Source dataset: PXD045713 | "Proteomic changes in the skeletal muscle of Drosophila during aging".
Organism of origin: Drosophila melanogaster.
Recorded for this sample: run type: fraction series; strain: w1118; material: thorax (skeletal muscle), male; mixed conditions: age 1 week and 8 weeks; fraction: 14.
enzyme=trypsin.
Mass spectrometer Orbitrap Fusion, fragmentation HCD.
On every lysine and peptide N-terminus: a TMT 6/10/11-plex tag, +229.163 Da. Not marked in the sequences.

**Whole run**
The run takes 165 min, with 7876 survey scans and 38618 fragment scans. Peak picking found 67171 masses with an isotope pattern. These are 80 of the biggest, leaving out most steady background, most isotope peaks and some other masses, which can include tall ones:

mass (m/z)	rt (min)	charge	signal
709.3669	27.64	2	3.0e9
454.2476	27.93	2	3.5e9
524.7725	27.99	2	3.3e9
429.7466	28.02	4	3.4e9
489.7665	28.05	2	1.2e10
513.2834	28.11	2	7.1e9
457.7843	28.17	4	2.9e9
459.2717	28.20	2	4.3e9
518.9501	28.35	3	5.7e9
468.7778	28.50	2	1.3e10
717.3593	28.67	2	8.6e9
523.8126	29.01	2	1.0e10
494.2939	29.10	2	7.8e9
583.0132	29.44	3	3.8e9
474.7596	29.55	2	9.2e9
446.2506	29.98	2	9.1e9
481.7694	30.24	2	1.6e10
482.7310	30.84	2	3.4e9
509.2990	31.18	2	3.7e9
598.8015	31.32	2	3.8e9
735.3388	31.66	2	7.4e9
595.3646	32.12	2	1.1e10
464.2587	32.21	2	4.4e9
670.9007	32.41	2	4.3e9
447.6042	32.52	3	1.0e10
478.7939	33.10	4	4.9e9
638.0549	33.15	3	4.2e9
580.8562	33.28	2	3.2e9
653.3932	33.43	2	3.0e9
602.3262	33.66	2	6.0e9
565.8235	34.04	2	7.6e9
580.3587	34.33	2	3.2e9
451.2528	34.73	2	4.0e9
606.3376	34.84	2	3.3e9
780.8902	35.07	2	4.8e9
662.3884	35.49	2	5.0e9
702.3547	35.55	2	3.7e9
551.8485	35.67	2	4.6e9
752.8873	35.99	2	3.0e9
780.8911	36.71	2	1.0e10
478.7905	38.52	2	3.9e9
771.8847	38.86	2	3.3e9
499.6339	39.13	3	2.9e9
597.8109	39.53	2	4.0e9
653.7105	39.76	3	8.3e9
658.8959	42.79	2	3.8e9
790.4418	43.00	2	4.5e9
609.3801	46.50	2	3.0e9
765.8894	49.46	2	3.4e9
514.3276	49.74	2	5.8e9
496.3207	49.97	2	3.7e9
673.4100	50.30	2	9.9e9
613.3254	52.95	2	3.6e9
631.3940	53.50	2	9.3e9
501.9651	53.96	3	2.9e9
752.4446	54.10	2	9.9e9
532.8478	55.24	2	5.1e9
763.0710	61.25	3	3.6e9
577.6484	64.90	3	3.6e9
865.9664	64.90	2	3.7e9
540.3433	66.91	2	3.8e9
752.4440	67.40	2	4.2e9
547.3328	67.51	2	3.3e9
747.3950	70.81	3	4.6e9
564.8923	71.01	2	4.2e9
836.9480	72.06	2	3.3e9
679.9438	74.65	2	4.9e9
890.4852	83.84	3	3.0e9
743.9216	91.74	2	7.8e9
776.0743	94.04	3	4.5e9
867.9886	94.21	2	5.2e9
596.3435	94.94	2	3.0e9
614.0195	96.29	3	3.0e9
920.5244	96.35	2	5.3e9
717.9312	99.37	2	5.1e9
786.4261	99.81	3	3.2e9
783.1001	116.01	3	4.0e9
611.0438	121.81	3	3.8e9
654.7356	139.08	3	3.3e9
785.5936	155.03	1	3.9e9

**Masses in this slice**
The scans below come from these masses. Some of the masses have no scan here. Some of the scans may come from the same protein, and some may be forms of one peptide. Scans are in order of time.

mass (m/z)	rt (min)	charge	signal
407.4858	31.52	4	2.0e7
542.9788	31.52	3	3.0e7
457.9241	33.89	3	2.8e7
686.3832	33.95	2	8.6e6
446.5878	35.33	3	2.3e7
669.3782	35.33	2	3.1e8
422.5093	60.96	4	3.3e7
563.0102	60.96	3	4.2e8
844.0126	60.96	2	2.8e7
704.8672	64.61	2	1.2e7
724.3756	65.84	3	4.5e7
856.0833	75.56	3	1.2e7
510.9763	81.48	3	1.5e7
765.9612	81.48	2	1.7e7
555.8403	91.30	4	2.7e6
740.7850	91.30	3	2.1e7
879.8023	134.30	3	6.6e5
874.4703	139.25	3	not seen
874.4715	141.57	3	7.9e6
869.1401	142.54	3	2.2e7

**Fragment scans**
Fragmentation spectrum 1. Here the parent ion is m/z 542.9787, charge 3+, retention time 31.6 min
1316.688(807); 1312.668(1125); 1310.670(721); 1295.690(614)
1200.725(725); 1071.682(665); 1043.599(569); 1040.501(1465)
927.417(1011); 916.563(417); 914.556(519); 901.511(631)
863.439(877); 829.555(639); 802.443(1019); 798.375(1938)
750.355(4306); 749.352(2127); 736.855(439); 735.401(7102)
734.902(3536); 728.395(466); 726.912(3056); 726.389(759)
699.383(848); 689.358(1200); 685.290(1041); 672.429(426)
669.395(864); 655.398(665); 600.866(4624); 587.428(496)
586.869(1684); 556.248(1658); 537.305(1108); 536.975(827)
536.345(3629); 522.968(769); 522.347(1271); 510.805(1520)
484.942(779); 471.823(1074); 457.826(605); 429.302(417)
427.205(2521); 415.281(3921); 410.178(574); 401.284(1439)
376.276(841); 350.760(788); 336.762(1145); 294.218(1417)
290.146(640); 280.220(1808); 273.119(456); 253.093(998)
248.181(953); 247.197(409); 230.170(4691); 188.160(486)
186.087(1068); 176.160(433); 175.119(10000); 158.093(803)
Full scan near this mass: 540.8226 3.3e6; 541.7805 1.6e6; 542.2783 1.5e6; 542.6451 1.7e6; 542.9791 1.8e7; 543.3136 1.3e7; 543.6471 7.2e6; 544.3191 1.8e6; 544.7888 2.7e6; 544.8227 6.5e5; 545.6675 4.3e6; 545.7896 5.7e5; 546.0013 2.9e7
What it could be:
- KLELEEHDR (near certain, 99%)
Ions assigned: 175.119 y1; 290.146 y2; 427.205 y3; 556.248 y4; 685.290 y5; 798.375 y6; 927.417 y7; 1040.501 y8; 587.428 b1; 294.218 b1^2; 350.760 b2^2; 829.555 b3; 415.281 b3^2; 471.823 b4^2; 1071.682 b5; 536.345 b5^2; 1200.725 b6; 600.866 b6^2; 669.395 b7^2; 726.912 b8^2; 158.093 y1-NH3; 273.119 y2-NH3; 410.178 y3-NH3; 536.975 precursor-H2O^3; 537.305 precursor-NH3^3; 253.093 int(HD); 230.170 whole tag

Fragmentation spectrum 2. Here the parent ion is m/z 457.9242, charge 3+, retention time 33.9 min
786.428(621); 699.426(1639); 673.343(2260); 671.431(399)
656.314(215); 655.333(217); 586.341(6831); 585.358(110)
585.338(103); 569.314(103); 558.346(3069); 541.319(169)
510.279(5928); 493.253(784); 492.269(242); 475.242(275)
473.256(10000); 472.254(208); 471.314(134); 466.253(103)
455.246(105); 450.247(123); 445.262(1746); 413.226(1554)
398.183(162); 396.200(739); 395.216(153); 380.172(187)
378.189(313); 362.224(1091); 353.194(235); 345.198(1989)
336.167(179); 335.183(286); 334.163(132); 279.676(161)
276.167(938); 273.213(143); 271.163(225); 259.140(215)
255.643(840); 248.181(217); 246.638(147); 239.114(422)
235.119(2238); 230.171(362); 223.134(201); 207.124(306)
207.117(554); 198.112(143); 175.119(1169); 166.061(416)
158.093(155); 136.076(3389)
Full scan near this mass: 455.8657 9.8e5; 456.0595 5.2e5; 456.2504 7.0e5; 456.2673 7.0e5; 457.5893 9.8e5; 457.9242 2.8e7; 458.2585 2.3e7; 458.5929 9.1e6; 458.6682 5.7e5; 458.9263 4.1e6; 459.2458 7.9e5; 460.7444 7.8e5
What it could be:
- DQIIYPHTR (near certain, 99%)
Ions assigned: 175.119 y1; 276.167 y2; 413.226 y3; 207.117 y3^2; 510.279 y4; 255.643 y4^2; 673.343 y5; 786.428 y6; 345.198 b1; 473.256 b2; 586.341 b3; 699.426 b4; 158.093 y1-NH3; 259.140 y2-NH3; 395.216 y3-H2O; 396.200 y3-NH3; 198.112 y3-H2O^2; 492.269 y4-H2O; 493.253 y4-NH3; 246.638 y4-H2O^2; 655.333 y5-H2O; 656.314 y5-NH3; 455.246 b2-H2O; 569.314 b3-NH3; 445.262 a2; 558.346 a3; 671.431 a4; 207.124 int(PH-CO); 235.119 int(PH); 239.114 int(HT); 336.167 int(PHT); 398.183 int(YPH); 136.076 Imm-Y; 230.171 whole tag

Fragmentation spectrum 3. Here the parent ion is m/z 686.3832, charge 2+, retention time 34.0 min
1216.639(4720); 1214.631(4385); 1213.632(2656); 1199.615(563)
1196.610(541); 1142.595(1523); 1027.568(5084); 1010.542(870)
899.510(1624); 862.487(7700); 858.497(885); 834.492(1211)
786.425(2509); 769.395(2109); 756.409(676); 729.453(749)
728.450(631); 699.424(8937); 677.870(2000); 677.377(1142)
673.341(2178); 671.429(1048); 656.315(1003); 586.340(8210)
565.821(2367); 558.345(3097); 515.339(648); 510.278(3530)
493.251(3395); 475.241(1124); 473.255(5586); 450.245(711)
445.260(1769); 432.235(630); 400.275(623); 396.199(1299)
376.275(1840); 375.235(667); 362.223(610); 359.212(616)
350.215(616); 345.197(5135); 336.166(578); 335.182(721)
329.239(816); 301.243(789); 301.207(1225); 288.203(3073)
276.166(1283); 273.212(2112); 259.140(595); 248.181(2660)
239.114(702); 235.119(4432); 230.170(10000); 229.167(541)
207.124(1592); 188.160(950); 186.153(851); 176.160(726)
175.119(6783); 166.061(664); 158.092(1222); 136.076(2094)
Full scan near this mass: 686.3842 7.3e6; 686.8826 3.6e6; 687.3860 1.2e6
Same neutral mass as scan 2, at another charge and at about the same time. The peaks in common include scan 2's b2, b3, b4, y1, y2, y4, y5 and y6.
What it could be:
- DQIIYPHTR (near certain, 99%)
Ions assigned: 175.119 y1; 276.166 y2; 510.278 y4; 673.341 y5; 786.425 y6; 899.510 y7; 1027.568 y8; 345.197 b1; 473.255 b2; 586.340 b3; 699.424 b4; 862.487 b5; 158.092 y1-NH3; 259.140 y2-NH3; 396.199 y3-NH3; 493.251 y4-NH3; 656.315 y5-NH3; 769.395 y6-NH3; 1010.542 y8-NH3; 445.260 a2; 558.345 a3; 671.429 a4; 834.492 a5; 677.377 precursor-H2O^2; 677.870 precursor-NH3^2; 207.124 int(PH-CO); 235.119 int(PH); 239.114 int(HT); 336.166 int(PHT); 136.076 Imm-Y; 230.170 whole tag

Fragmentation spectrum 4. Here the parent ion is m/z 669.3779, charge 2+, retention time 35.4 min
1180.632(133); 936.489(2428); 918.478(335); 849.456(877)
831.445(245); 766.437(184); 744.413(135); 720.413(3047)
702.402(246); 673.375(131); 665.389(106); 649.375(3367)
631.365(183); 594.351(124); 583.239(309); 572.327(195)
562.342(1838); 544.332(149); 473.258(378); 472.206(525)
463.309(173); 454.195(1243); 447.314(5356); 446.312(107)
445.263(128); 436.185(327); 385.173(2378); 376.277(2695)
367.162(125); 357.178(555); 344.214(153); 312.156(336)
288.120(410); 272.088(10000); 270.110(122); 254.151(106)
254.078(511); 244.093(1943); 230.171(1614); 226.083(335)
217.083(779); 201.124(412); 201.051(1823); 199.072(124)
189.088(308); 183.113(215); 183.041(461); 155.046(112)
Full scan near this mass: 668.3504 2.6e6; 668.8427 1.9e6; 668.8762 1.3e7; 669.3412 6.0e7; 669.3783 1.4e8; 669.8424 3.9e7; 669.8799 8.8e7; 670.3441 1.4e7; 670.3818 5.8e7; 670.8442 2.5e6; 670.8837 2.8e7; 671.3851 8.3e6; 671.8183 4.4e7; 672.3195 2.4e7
What it could be:
- NEVTAMSK (very likely, 90%)
Ions assigned: 376.277 y1; 463.309 y2; 594.351 y3; 665.389 y4; 766.437 y5; 344.214 b1; 473.258 b2; 572.327 b3; 673.375 b4; 744.413 b5; 445.263 a2; 544.332 a3; 230.171 whole tag

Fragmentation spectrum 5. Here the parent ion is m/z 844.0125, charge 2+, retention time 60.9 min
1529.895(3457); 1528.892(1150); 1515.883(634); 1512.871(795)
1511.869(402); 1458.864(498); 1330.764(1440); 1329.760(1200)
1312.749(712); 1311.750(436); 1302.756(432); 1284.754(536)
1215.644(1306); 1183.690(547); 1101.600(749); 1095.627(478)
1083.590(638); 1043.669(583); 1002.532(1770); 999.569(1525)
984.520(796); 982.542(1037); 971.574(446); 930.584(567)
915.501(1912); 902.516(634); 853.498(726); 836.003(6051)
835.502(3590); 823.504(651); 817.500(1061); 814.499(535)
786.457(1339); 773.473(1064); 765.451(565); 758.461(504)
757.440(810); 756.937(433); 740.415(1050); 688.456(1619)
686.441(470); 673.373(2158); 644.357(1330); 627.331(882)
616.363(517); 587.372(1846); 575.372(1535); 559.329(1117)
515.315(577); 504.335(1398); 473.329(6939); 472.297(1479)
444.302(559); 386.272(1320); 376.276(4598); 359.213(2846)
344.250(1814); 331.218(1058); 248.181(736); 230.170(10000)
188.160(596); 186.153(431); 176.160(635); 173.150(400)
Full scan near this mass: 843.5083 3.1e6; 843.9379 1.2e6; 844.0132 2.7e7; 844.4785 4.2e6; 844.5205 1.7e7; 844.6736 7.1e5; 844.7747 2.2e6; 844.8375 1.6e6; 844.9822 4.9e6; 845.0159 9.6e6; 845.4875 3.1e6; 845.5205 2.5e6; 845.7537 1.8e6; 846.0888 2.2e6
What it could be:
- REELIELAQK (near certain, 99%)
Ions assigned: 376.276 y1; 504.335 y2; 575.372 y3; 688.456 y4; 817.500 y5; 930.584 y6; 1043.669 y7; 386.272 b1; 515.315 b2; 644.357 b3; 757.440 b4; 999.569 b6; 1183.690 b8; 1311.750 b9; 627.331 b3-NH3; 740.415 b4-NH3; 853.498 b5-NH3; 982.542 b6-NH3; 1095.627 b7-NH3; 616.363 a3; 971.574 a6; 835.502 precursor-NH3^2; 230.170 whole tag; 836.003 precursor-NH3^2 13C

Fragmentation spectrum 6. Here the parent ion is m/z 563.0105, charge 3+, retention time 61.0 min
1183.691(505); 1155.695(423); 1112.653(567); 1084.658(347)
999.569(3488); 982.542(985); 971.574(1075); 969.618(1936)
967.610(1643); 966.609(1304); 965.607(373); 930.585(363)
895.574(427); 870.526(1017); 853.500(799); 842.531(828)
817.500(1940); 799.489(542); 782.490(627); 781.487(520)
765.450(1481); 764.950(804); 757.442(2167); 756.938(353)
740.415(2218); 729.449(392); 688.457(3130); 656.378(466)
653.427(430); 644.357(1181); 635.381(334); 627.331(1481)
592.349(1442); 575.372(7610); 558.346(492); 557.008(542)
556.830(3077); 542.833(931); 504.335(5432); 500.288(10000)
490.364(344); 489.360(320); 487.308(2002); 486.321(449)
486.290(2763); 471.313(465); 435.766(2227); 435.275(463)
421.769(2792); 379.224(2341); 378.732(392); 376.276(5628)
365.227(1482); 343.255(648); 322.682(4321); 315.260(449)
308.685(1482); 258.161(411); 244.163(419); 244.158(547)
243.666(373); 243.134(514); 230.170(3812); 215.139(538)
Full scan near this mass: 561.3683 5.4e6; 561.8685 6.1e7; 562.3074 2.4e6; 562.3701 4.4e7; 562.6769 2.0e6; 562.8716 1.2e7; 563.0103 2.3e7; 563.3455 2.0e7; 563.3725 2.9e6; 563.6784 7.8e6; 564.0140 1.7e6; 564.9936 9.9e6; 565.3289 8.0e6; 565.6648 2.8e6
The same neutral mass as scan 5, in a different charge state and at about the same time. The peaks in common include scan 5's b6, b8, y1, y2, y3, y4, y5 and y6.
What it could be:
- REELIELAQK (near certain, 99%)
Ions assigned: 376.276 y1; 504.335 y2; 575.372 y3; 688.457 y4; 817.500 y5; 930.585 y6; 258.161 b2^2; 644.357 b3; 322.682 b3^2; 757.442 b4; 379.224 b4^2; 870.526 b5; 435.766 b5^2; 999.569 b6; 500.288 b6^2; 1112.653 b7; 556.830 b7^2; 1183.691 b8; 592.349 b8^2; 656.378 b9^2; 486.321 y2-H2O; 487.308 y2-NH3; 244.158 y2-NH3^2; 558.346 y3-NH3; 799.489 y5-H2O; 627.331 b3-NH3; 740.415 b4-NH3; 853.500 b5-NH3; 982.542 b6-NH3; 729.449 a4; 842.531 a5; 971.574 a6; 1084.658 a7; 1155.695 a8; 557.008 precursor-H2O^3; 215.139 int(EL-CO); 243.134 int(EL); 230.170 whole tag

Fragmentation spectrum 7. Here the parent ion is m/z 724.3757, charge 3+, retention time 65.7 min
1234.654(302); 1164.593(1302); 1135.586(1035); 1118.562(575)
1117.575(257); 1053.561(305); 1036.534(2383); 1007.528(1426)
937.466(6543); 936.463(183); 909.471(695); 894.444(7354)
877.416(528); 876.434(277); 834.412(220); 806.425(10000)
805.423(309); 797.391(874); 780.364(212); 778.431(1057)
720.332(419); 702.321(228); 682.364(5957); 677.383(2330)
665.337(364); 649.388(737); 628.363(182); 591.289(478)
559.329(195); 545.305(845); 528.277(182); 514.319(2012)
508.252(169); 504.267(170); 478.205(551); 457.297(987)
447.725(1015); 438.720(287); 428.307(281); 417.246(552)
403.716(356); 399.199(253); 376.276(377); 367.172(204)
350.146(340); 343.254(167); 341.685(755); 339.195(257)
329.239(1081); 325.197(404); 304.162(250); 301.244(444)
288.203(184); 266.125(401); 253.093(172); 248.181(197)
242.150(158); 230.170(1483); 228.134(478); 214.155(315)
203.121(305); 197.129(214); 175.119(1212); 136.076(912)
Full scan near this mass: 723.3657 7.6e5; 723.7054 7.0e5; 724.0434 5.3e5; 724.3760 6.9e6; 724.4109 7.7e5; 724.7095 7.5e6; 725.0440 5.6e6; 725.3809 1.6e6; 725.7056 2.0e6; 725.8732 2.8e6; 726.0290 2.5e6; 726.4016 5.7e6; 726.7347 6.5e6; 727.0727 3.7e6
What it could be:
- VQGYEMVQLPDHQLER (near certain, 99%)
Ions assigned: 175.119 y1; 304.162 y2; 417.246 y3; 545.305 y4; 682.364 y5; 341.685 y5^2; 797.391 y6; 399.199 y6^2; 894.444 y7; 447.725 y7^2; 1007.528 y8; 504.267 y8^2; 1135.586 y9; 1234.654 y10; 329.239 b1; 457.297 b2; 514.319 b3; 677.383 b4; 806.425 b5; 937.466 b6; 1036.534 b7; 1164.593 b8; 528.277 y4-NH3; 665.337 y5-NH3; 780.364 y6-NH3; 876.434 y7-H2O; 877.416 y7-NH3; 438.720 y7-H2O^2; 1117.575 y9-H2O; 1118.562 y9-NH3; 301.244 a1; 649.388 a4; 778.431 a5; 909.471 a6; 214.155 int(QL-CO); 228.134 int(VQ); 242.150 int(QL); 253.093 int(DH); 266.125 int(HQ); 350.146 int(PDH); 478.205 int(PDHQ); 508.252 int(HQLE); 591.289 int(PDHQL); 720.332 int(PDHQLE); 136.076 Imm-Y; 230.170 whole tag

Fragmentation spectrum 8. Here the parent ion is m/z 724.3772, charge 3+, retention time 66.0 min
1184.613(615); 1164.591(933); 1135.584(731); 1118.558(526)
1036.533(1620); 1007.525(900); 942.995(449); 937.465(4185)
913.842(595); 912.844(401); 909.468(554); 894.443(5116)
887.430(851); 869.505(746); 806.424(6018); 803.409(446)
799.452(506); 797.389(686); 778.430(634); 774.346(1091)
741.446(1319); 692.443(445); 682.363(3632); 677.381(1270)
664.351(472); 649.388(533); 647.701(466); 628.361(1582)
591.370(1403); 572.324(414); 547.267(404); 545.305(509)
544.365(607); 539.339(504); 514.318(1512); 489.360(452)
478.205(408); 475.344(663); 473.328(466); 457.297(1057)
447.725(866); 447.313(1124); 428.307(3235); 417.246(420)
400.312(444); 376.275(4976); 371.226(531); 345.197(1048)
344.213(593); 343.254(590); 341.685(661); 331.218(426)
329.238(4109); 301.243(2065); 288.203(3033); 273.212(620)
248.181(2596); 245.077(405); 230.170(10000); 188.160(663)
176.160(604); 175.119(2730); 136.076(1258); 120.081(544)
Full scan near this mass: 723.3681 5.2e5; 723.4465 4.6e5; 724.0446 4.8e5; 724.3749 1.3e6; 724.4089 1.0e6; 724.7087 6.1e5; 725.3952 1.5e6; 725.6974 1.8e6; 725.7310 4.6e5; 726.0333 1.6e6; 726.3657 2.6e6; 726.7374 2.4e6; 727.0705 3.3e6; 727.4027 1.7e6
Same precursor as scan 7 and at about the same time. Recurring here: scan 7's y4, y5, y5^2, y6, y7, y7^2, y8 and y9.
What it could be:
- VQGYEMVQLPDHQLER (near certain, 99%)
Ions assigned: 175.119 y1; 417.246 y3; 545.305 y4; 682.363 y5; 341.685 y5^2; 797.389 y6; 894.443 y7; 447.725 y7^2; 1007.525 y8; 1135.584 y9; 329.238 b1; 457.297 b2; 514.318 b3; 677.381 b4; 806.424 b5; 937.465 b6; 1036.533 b7; 1164.591 b8; 664.351 y5-H2O; 1118.558 y9-NH3; 301.243 a1; 649.388 a4; 778.430 a5; 909.468 a6; 478.205 int(PDHQ); 136.076 Imm-Y; 230.170 whole tag

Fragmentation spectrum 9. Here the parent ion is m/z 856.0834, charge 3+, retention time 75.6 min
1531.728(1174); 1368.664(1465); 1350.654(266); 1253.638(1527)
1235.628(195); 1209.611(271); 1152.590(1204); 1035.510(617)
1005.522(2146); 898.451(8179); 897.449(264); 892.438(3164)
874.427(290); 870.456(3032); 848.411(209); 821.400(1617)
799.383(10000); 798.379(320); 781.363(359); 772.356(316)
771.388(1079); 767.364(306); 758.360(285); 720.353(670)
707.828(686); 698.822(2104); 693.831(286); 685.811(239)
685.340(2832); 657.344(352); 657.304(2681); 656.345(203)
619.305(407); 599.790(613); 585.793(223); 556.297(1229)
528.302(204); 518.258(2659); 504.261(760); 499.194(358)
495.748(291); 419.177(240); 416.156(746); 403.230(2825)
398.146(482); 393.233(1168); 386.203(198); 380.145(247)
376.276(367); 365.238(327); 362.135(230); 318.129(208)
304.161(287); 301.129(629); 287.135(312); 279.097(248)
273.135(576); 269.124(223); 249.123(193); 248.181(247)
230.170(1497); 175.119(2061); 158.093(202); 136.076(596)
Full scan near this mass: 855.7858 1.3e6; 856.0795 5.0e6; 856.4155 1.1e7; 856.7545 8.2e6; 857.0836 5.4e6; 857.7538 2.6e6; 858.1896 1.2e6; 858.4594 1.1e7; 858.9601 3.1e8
What it could be:
- YYENVHYDTFLATTTDVER (near certain, 99%)
Ions assigned: 175.119 y1; 304.161 y2; 403.230 y3; 518.258 y4; 619.305 y5; 720.353 y6; 821.400 y7; 892.438 y8; 1005.522 y9; 1152.590 y10; 1253.638 y11; 1368.664 y12; 1531.728 y13; 393.233 b1; 556.297 b2; 685.340 b3; 799.383 b4; 898.451 b5; 1035.510 b6; 599.790 b7^2; 657.304 b8^2; 707.828 b9^2; 781.363 b10^2; 158.093 y1-NH3; 287.135 y2-NH3; 386.203 y3-NH3; 874.427 y8-H2O; 1235.628 y11-H2O; 1350.654 y12-H2O; 698.822 b9-H2O^2; 772.356 b10-H2O^2; 365.238 a1; 528.302 a2; 657.344 a3; 771.388 a4; 870.456 a5; 249.123 int(TF); 273.135 int(HY-CO); 279.097 int(YD); 301.129 int(HY); 318.129 int(TTD); 362.135 int(YDT-H2O); 380.145 int(YDT); 416.156 int(HYD); 419.177 int(TTTD); 136.076 Imm-Y; 230.170 whole tag

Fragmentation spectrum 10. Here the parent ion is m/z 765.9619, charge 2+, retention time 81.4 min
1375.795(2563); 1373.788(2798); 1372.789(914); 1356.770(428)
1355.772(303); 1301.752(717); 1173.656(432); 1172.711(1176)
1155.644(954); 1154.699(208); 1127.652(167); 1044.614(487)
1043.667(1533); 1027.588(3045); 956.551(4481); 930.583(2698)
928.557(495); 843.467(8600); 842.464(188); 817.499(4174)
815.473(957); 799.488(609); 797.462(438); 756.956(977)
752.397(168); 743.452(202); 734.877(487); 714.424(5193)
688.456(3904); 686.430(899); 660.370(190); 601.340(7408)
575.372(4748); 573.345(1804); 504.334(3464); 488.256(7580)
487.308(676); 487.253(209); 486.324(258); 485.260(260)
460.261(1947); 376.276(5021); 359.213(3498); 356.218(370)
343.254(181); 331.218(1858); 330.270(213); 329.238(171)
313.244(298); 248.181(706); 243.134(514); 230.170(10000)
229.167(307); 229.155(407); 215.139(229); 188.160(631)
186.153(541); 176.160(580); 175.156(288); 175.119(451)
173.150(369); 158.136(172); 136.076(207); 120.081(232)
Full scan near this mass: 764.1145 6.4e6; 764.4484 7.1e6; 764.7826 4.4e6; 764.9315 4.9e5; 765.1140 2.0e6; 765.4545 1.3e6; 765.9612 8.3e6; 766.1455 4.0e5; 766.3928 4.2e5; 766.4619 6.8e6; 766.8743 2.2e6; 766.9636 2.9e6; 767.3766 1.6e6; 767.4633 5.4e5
Against scan 6, this peptide measures about 156.10 Da lighter. The peaks in common include scan 6's y1, y2, y3, y4, y5 and y6. Moved by the same mass: scan 6's b3 to 488.256 (b2 here), b4 to 601.340 (b3 here), b5 to 714.424 (b4 here), b6 to 843.467 (b5 here), b7 to 956.551 (b6 here).
What it could be:
- EELIELAQK (near certain, 99%)
Ions assigned: 376.276 y1; 504.334 y2; 575.372 y3; 688.456 y4; 817.499 y5; 930.583 y6; 1043.667 y7; 1172.711 y8; 359.213 b1; 488.256 b2; 601.340 b3; 714.424 b4; 843.467 b5; 956.551 b6; 1027.588 b7; 1155.644 b8; 486.324 y2-H2O; 487.308 y2-NH3; 799.488 y5-H2O; 1154.699 y8-H2O; 331.218 a1; 460.261 a2; 573.345 a3; 686.430 a4; 815.473 a5; 928.557 a6; 1127.652 a8; 756.956 precursor-H2O^2; 215.139 int(EL-CO); 243.134 int(EL); 356.218 int(ELI); 485.260 int(ELIE); 230.170 whole tag

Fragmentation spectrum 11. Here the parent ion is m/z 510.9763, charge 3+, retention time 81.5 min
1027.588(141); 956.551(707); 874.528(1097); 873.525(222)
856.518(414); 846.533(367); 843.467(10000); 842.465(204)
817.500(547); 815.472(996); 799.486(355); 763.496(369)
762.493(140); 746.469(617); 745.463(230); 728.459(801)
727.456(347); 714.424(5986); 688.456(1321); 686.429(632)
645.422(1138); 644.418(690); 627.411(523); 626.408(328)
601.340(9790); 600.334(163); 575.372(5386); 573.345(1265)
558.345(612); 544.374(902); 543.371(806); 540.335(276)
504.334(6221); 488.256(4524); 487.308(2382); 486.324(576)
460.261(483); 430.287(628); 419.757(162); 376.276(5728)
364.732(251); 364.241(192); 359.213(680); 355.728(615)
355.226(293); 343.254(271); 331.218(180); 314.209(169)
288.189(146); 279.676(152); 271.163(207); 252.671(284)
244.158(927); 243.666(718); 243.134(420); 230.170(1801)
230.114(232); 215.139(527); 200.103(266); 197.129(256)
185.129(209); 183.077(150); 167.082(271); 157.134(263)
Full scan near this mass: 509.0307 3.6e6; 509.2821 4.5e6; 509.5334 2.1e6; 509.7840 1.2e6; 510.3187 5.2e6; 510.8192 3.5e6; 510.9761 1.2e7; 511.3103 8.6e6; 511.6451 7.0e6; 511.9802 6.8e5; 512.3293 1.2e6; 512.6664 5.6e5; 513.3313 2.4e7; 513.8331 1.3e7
Same neutral mass as scan 10, at another charge and at about the same time. The peaks in common include scan 10's b5, b6, b7, y1, y2, y3, y4 and y5.
What it could be:
- EELIELAQK (near certain, 99%)
Ions assigned: 376.276 y1; 504.334 y2; 252.671 y2^2; 575.372 y3; 288.189 y3^2; 688.456 y4; 817.500 y5; 359.213 b1; 488.256 b2; 601.340 b3; 714.424 b4; 843.467 b5; 956.551 b6; 1027.588 b7; 486.324 y2-H2O; 487.308 y2-NH3; 244.158 y2-NH3^2; 558.345 y3-NH3; 279.676 y3-NH3^2; 799.486 y5-H2O; 331.218 a1; 460.261 a2; 573.345 a3; 686.429 a4; 815.472 a5; 157.134 int(LA-CO); 185.129 int(LA); 200.103 int(AQ); 215.139 int(EL-CO); 243.134 int(EL); 230.170 whole tag

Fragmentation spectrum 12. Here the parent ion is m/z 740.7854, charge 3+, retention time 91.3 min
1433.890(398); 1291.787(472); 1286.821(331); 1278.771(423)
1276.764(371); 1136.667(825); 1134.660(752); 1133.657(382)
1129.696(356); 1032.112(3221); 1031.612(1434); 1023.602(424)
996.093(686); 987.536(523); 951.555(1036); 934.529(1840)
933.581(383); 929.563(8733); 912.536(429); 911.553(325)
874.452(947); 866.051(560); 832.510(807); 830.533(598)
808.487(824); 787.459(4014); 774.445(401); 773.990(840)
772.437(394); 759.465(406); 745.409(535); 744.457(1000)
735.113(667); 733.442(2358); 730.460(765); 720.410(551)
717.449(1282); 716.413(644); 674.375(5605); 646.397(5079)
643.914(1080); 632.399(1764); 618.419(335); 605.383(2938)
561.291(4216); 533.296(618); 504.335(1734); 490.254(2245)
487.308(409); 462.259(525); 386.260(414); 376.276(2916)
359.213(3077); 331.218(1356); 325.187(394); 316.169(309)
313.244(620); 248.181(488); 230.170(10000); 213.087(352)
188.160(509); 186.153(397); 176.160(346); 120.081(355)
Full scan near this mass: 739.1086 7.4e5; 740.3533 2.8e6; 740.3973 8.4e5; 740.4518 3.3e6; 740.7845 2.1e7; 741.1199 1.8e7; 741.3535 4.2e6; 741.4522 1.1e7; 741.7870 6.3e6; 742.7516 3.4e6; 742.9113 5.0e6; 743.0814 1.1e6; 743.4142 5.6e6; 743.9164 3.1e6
What it could be:
- EMALIFKPVQTQK (near certain, 99%)
Ions assigned: 376.276 y1; 504.335 y2; 605.383 y3; 733.442 y4; 832.510 y5; 929.563 y6; 1286.821 y7; 643.914 y7^2; 1433.890 y8; 717.449 y8^2; 773.990 y9^2; 830.533 y10^2; 866.051 y11^2; 359.213 b1; 490.254 b2; 561.291 b3; 674.375 b4; 787.459 b5; 934.529 b6; 1291.787 b7; 646.397 b7^2; 744.457 b9^2; 808.487 b10^2; 487.308 y2-NH3; 716.413 y4-NH3; 911.553 y6-H2O; 912.536 y6-NH3; 331.218 a1; 462.259 a2; 533.296 a3; 759.465 a5; 735.113 precursor-NH3^3; 316.169 int(MAL); 325.187 int(PVQ); 618.419 int(IFK); 120.081 Imm-F; 230.170 whole tag

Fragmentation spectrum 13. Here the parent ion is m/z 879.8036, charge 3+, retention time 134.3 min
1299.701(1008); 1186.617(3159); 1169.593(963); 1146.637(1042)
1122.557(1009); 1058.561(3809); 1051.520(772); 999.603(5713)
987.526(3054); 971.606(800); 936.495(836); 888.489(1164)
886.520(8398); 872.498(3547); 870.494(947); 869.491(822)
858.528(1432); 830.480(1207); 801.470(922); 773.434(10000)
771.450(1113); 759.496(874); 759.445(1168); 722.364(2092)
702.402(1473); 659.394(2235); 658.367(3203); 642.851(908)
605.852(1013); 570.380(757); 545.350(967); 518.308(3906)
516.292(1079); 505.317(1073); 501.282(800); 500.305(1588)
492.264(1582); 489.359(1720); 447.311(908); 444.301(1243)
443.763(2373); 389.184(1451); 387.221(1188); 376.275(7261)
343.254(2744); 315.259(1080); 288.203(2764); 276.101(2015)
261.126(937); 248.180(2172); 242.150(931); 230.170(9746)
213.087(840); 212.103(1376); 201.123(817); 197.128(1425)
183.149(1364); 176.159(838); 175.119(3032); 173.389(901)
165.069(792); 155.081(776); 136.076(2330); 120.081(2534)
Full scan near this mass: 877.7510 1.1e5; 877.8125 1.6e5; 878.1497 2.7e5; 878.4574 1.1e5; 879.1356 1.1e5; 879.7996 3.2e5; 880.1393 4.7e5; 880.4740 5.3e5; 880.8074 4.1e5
What it could be:
- LTTNNLLM[Oxidation]QLQADTIGM[Oxidation]PVFR (near certain, 99%)
Ions assigned: 175.119 y1; 518.308 y4; 722.364 y6; 936.495 y8; 1051.520 y9; 1122.557 y10; 343.254 b1; 444.301 b2; 545.350 b3; 659.394 b4; 773.434 b5; 886.520 b6; 999.603 b7; 1146.637 b8; 501.282 y4-NH3; 658.367 y6-CH4SO; 771.450 y7-CH4SO; 872.498 y8-CH4SO; 987.526 y9-CH4SO; 1058.561 y10-CH4SO; 1186.617 y11-CH4SO; 1299.701 y12-CH4SO; 869.491 b6-NH3; 315.259 a1; 858.528 a6; 971.606 a7; 389.184 int(LM[Oxidation]Q); 120.081 Imm-F; 230.170 whole tag

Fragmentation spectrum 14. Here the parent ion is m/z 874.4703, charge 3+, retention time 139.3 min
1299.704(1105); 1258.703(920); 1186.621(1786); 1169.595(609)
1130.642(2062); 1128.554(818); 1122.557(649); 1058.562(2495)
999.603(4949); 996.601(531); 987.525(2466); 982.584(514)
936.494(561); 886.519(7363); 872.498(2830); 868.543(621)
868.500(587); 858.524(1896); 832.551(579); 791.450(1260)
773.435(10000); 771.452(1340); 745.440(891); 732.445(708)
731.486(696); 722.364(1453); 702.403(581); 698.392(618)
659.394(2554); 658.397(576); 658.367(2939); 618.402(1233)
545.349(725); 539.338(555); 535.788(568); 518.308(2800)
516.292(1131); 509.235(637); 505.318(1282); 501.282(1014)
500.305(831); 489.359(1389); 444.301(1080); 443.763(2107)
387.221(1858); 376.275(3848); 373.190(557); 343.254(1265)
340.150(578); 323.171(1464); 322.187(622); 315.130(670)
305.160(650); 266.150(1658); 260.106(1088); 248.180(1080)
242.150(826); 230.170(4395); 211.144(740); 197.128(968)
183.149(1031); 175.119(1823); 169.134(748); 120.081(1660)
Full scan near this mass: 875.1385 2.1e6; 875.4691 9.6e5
Against scan 13, the neutral mass is about 16.00 Da lighter. Shared peaks include that scan's b5, b6, b7, y1, y4, y6, y8 and y10. Shifted by that mass: that scan's b8 to 1130.642.
What it could be:
- LTTNNLLMQLQADTIGM[Oxidation]PVFR (near certain, 99%)
Ions assigned: 175.119 y1; 322.187 y2; 518.308 y4; 722.364 y6; 936.494 y8; 1122.557 y10; 343.254 b1; 444.301 b2; 545.349 b3; 659.394 b4; 773.435 b5; 886.519 b6; 999.603 b7; 1130.642 b8; 1258.703 b9; 305.160 y2-NH3; 501.282 y4-NH3; 658.367 y6-CH4SO; 771.452 y7-CH4SO; 872.498 y8-CH4SO; 987.525 y9-CH4SO; 1058.562 y10-CH4SO; 1186.621 y11-CH4SO; 1299.704 y12-CH4SO; 982.584 b7-NH3; 745.440 a5; 858.524 a6; 169.134 int(PV-CO); 197.128 int(PV); 242.150 int(QL); 260.106 int(MQ); 315.130 int(QAD); 373.190 int(LMQ); 120.081 Imm-F; 230.170 whole tag

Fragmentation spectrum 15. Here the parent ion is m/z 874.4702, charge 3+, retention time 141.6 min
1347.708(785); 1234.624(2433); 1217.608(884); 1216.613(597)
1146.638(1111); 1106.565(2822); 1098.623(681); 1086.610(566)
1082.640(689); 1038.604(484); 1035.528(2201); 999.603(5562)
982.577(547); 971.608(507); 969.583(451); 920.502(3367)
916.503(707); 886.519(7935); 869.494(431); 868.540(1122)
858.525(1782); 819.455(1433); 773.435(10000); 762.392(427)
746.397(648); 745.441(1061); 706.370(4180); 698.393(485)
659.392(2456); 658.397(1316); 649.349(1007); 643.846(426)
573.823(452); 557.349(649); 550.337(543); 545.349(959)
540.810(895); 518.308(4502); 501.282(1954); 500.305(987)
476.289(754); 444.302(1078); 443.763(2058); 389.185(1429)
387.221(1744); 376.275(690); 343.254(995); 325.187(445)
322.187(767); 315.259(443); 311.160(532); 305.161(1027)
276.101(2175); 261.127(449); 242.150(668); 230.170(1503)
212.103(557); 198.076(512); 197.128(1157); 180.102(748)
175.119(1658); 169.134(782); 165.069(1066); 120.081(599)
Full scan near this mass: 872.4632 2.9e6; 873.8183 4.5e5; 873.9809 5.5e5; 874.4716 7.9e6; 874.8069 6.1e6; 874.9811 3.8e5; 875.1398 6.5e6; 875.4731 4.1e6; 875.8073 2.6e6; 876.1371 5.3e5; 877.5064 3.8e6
Same precursor as scan 14, but 2 min later. A modification may sit on another residue here, which would move the fragments between the two sites. Shared peaks include scan 14's b3, b4, b5, b6, b7, y1, y2 and y4.
What it could be:
- LTTNNLLM[Oxidation]QLQADTIGMPVFR (near certain, 99%)
Ions assigned: 175.119 y1; 322.187 y2; 518.308 y4; 649.349 y5; 706.370 y6; 819.455 y7; 920.502 y8; 1035.528 y9; 1106.565 y10; 1234.624 y11; 1347.708 y12; 343.254 b1; 444.302 b2; 545.349 b3; 659.392 b4; 773.435 b5; 886.519 b6; 999.603 b7; 1146.638 b8; 305.161 y2-NH3; 501.282 y4-NH3; 1216.613 y11-H2O; 1217.608 y11-NH3; 869.494 b6-NH3; 982.577 b7-NH3; 1082.640 b8-CH4SO; 315.259 a1; 745.441 a5; 858.525 a6; 971.608 a7; 169.134 int(PV-CO); 197.128 int(PV); 242.150 int(QL); 261.127 int(LM[Oxidation]); 276.101 int(M[Oxidation]Q); 389.185 int(LM[Oxidation]Q); 120.081 Imm-F; 230.170 whole tag

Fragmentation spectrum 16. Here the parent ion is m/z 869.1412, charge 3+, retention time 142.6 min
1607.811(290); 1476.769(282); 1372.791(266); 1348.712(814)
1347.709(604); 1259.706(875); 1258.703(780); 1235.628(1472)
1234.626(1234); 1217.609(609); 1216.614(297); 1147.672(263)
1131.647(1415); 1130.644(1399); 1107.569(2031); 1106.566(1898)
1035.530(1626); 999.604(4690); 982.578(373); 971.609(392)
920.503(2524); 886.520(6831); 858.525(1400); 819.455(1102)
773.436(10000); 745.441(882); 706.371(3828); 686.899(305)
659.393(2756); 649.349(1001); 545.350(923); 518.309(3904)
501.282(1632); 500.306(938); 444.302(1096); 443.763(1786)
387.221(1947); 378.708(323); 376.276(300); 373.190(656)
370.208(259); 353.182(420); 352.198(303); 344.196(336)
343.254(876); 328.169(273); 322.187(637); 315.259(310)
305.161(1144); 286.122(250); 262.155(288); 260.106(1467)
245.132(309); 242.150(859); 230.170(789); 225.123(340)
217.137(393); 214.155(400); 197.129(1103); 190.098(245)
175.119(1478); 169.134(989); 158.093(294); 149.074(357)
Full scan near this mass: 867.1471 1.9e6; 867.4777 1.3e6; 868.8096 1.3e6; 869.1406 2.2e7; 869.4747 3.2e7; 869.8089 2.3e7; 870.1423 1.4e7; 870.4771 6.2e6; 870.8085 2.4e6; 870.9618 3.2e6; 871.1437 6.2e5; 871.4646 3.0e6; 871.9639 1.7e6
Relative to scan 15, this peptide measures about 15.99 Da lighter. Recurring here: that scan's y5, y6, y7, y8, y9, y10, y11 and y12. Moved by the same mass: that scan's b8 to 1130.644.
What it could be:
- LTTNNLLMQLQADTIGMPVFR (near certain, 99%)
Ions assigned: 175.119 y1; 322.187 y2; 518.309 y4; 649.349 y5; 706.371 y6; 819.455 y7; 920.503 y8; 1035.530 y9; 1106.566 y10; 1234.626 y11; 1347.709 y12; 343.254 b1; 444.302 b2; 545.350 b3; 659.393 b4; 773.436 b5; 886.520 b6; 999.604 b7; 1130.644 b8; 1258.703 b9; 158.093 y1-NH3; 305.161 y2-NH3; 501.282 y4-NH3; 1216.614 y11-H2O; 1217.609 y11-NH3; 982.578 b7-NH3; 315.259 a1; 745.441 a5; 858.525 a6; 971.609 a7; 169.134 int(PV-CO); 197.129 int(PV); 214.155 int(QL-CO); 217.137 int(LM-CO); 242.150 int(QL); 245.132 int(LM); 260.106 int(MQ); 286.122 int(GMP); 328.169 int(MPV); 344.196 int(PVF); 370.208 int(QLQ); 373.190 int(LMQ); 230.170 whole tag; 1107.569 y10 13C; 1131.647 b8 13C; 1235.628 y11 13C; 1259.706 b9 13C; 1348.712 y12 13C

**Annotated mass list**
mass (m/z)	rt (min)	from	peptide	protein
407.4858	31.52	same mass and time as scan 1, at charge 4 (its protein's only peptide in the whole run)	KLELEEHDR	CG43427 (rests on one peptide)
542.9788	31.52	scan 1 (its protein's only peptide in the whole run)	KLELEEHDR	CG43427 (rests on one peptide)
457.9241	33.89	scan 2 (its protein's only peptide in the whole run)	DQIIYPHTR	Abcd3 (rests on one peptide)
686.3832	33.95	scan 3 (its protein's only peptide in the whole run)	DQIIYPHTR	Abcd3 (rests on one peptide)
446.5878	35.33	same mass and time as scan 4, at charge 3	NEVTAMSK	pug
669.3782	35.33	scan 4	NEVTAMSK	pug
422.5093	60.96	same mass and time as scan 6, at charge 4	REELIELAQK	Ldsdh1
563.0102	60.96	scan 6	REELIELAQK	Ldsdh1
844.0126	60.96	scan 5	REELIELAQK	Ldsdh1
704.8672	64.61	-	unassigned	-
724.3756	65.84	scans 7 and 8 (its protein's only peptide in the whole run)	VQGYEMVQLPDHQLER	SmydA-3 (rests on one peptide)
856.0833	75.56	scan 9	YYENVHYDTFLATTTDVER	Gk2
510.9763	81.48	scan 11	EELIELAQK	Ldsdh1
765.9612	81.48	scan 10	EELIELAQK	Ldsdh1
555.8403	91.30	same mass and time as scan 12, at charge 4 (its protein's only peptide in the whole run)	EMALIFKPVQTQK	CG8635 (rests on one peptide)
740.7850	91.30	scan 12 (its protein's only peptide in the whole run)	EMALIFKPVQTQK	CG8635 (rests on one peptide)
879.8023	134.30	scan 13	LTTNNLLM[Oxidation]QLQADTIGM[Oxidation]PVFR	Gk2
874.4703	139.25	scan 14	LTTNNLLMQLQADTIGM[Oxidation]PVFR	Gk2
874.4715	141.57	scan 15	LTTNNLLM[Oxidation]QLQADTIGMPVFR	Gk2
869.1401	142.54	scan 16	LTTNNLLMQLQADTIGMPVFR	Gk2

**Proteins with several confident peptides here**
- Scans 5, 6, 10 and 11: 2 peptides of Short-chain dehydrogenase/reductase 3 (Ldsdh1, Q8SWZ9). These scans cover residues 119-128 of its 320 residues.
- Scans 9, 13, 14, 15 and 16: 2 peptides of glycerol kinase (Gk2, Q9W095). These scans cover residues 446-466 and 498-516 of its 576 residues.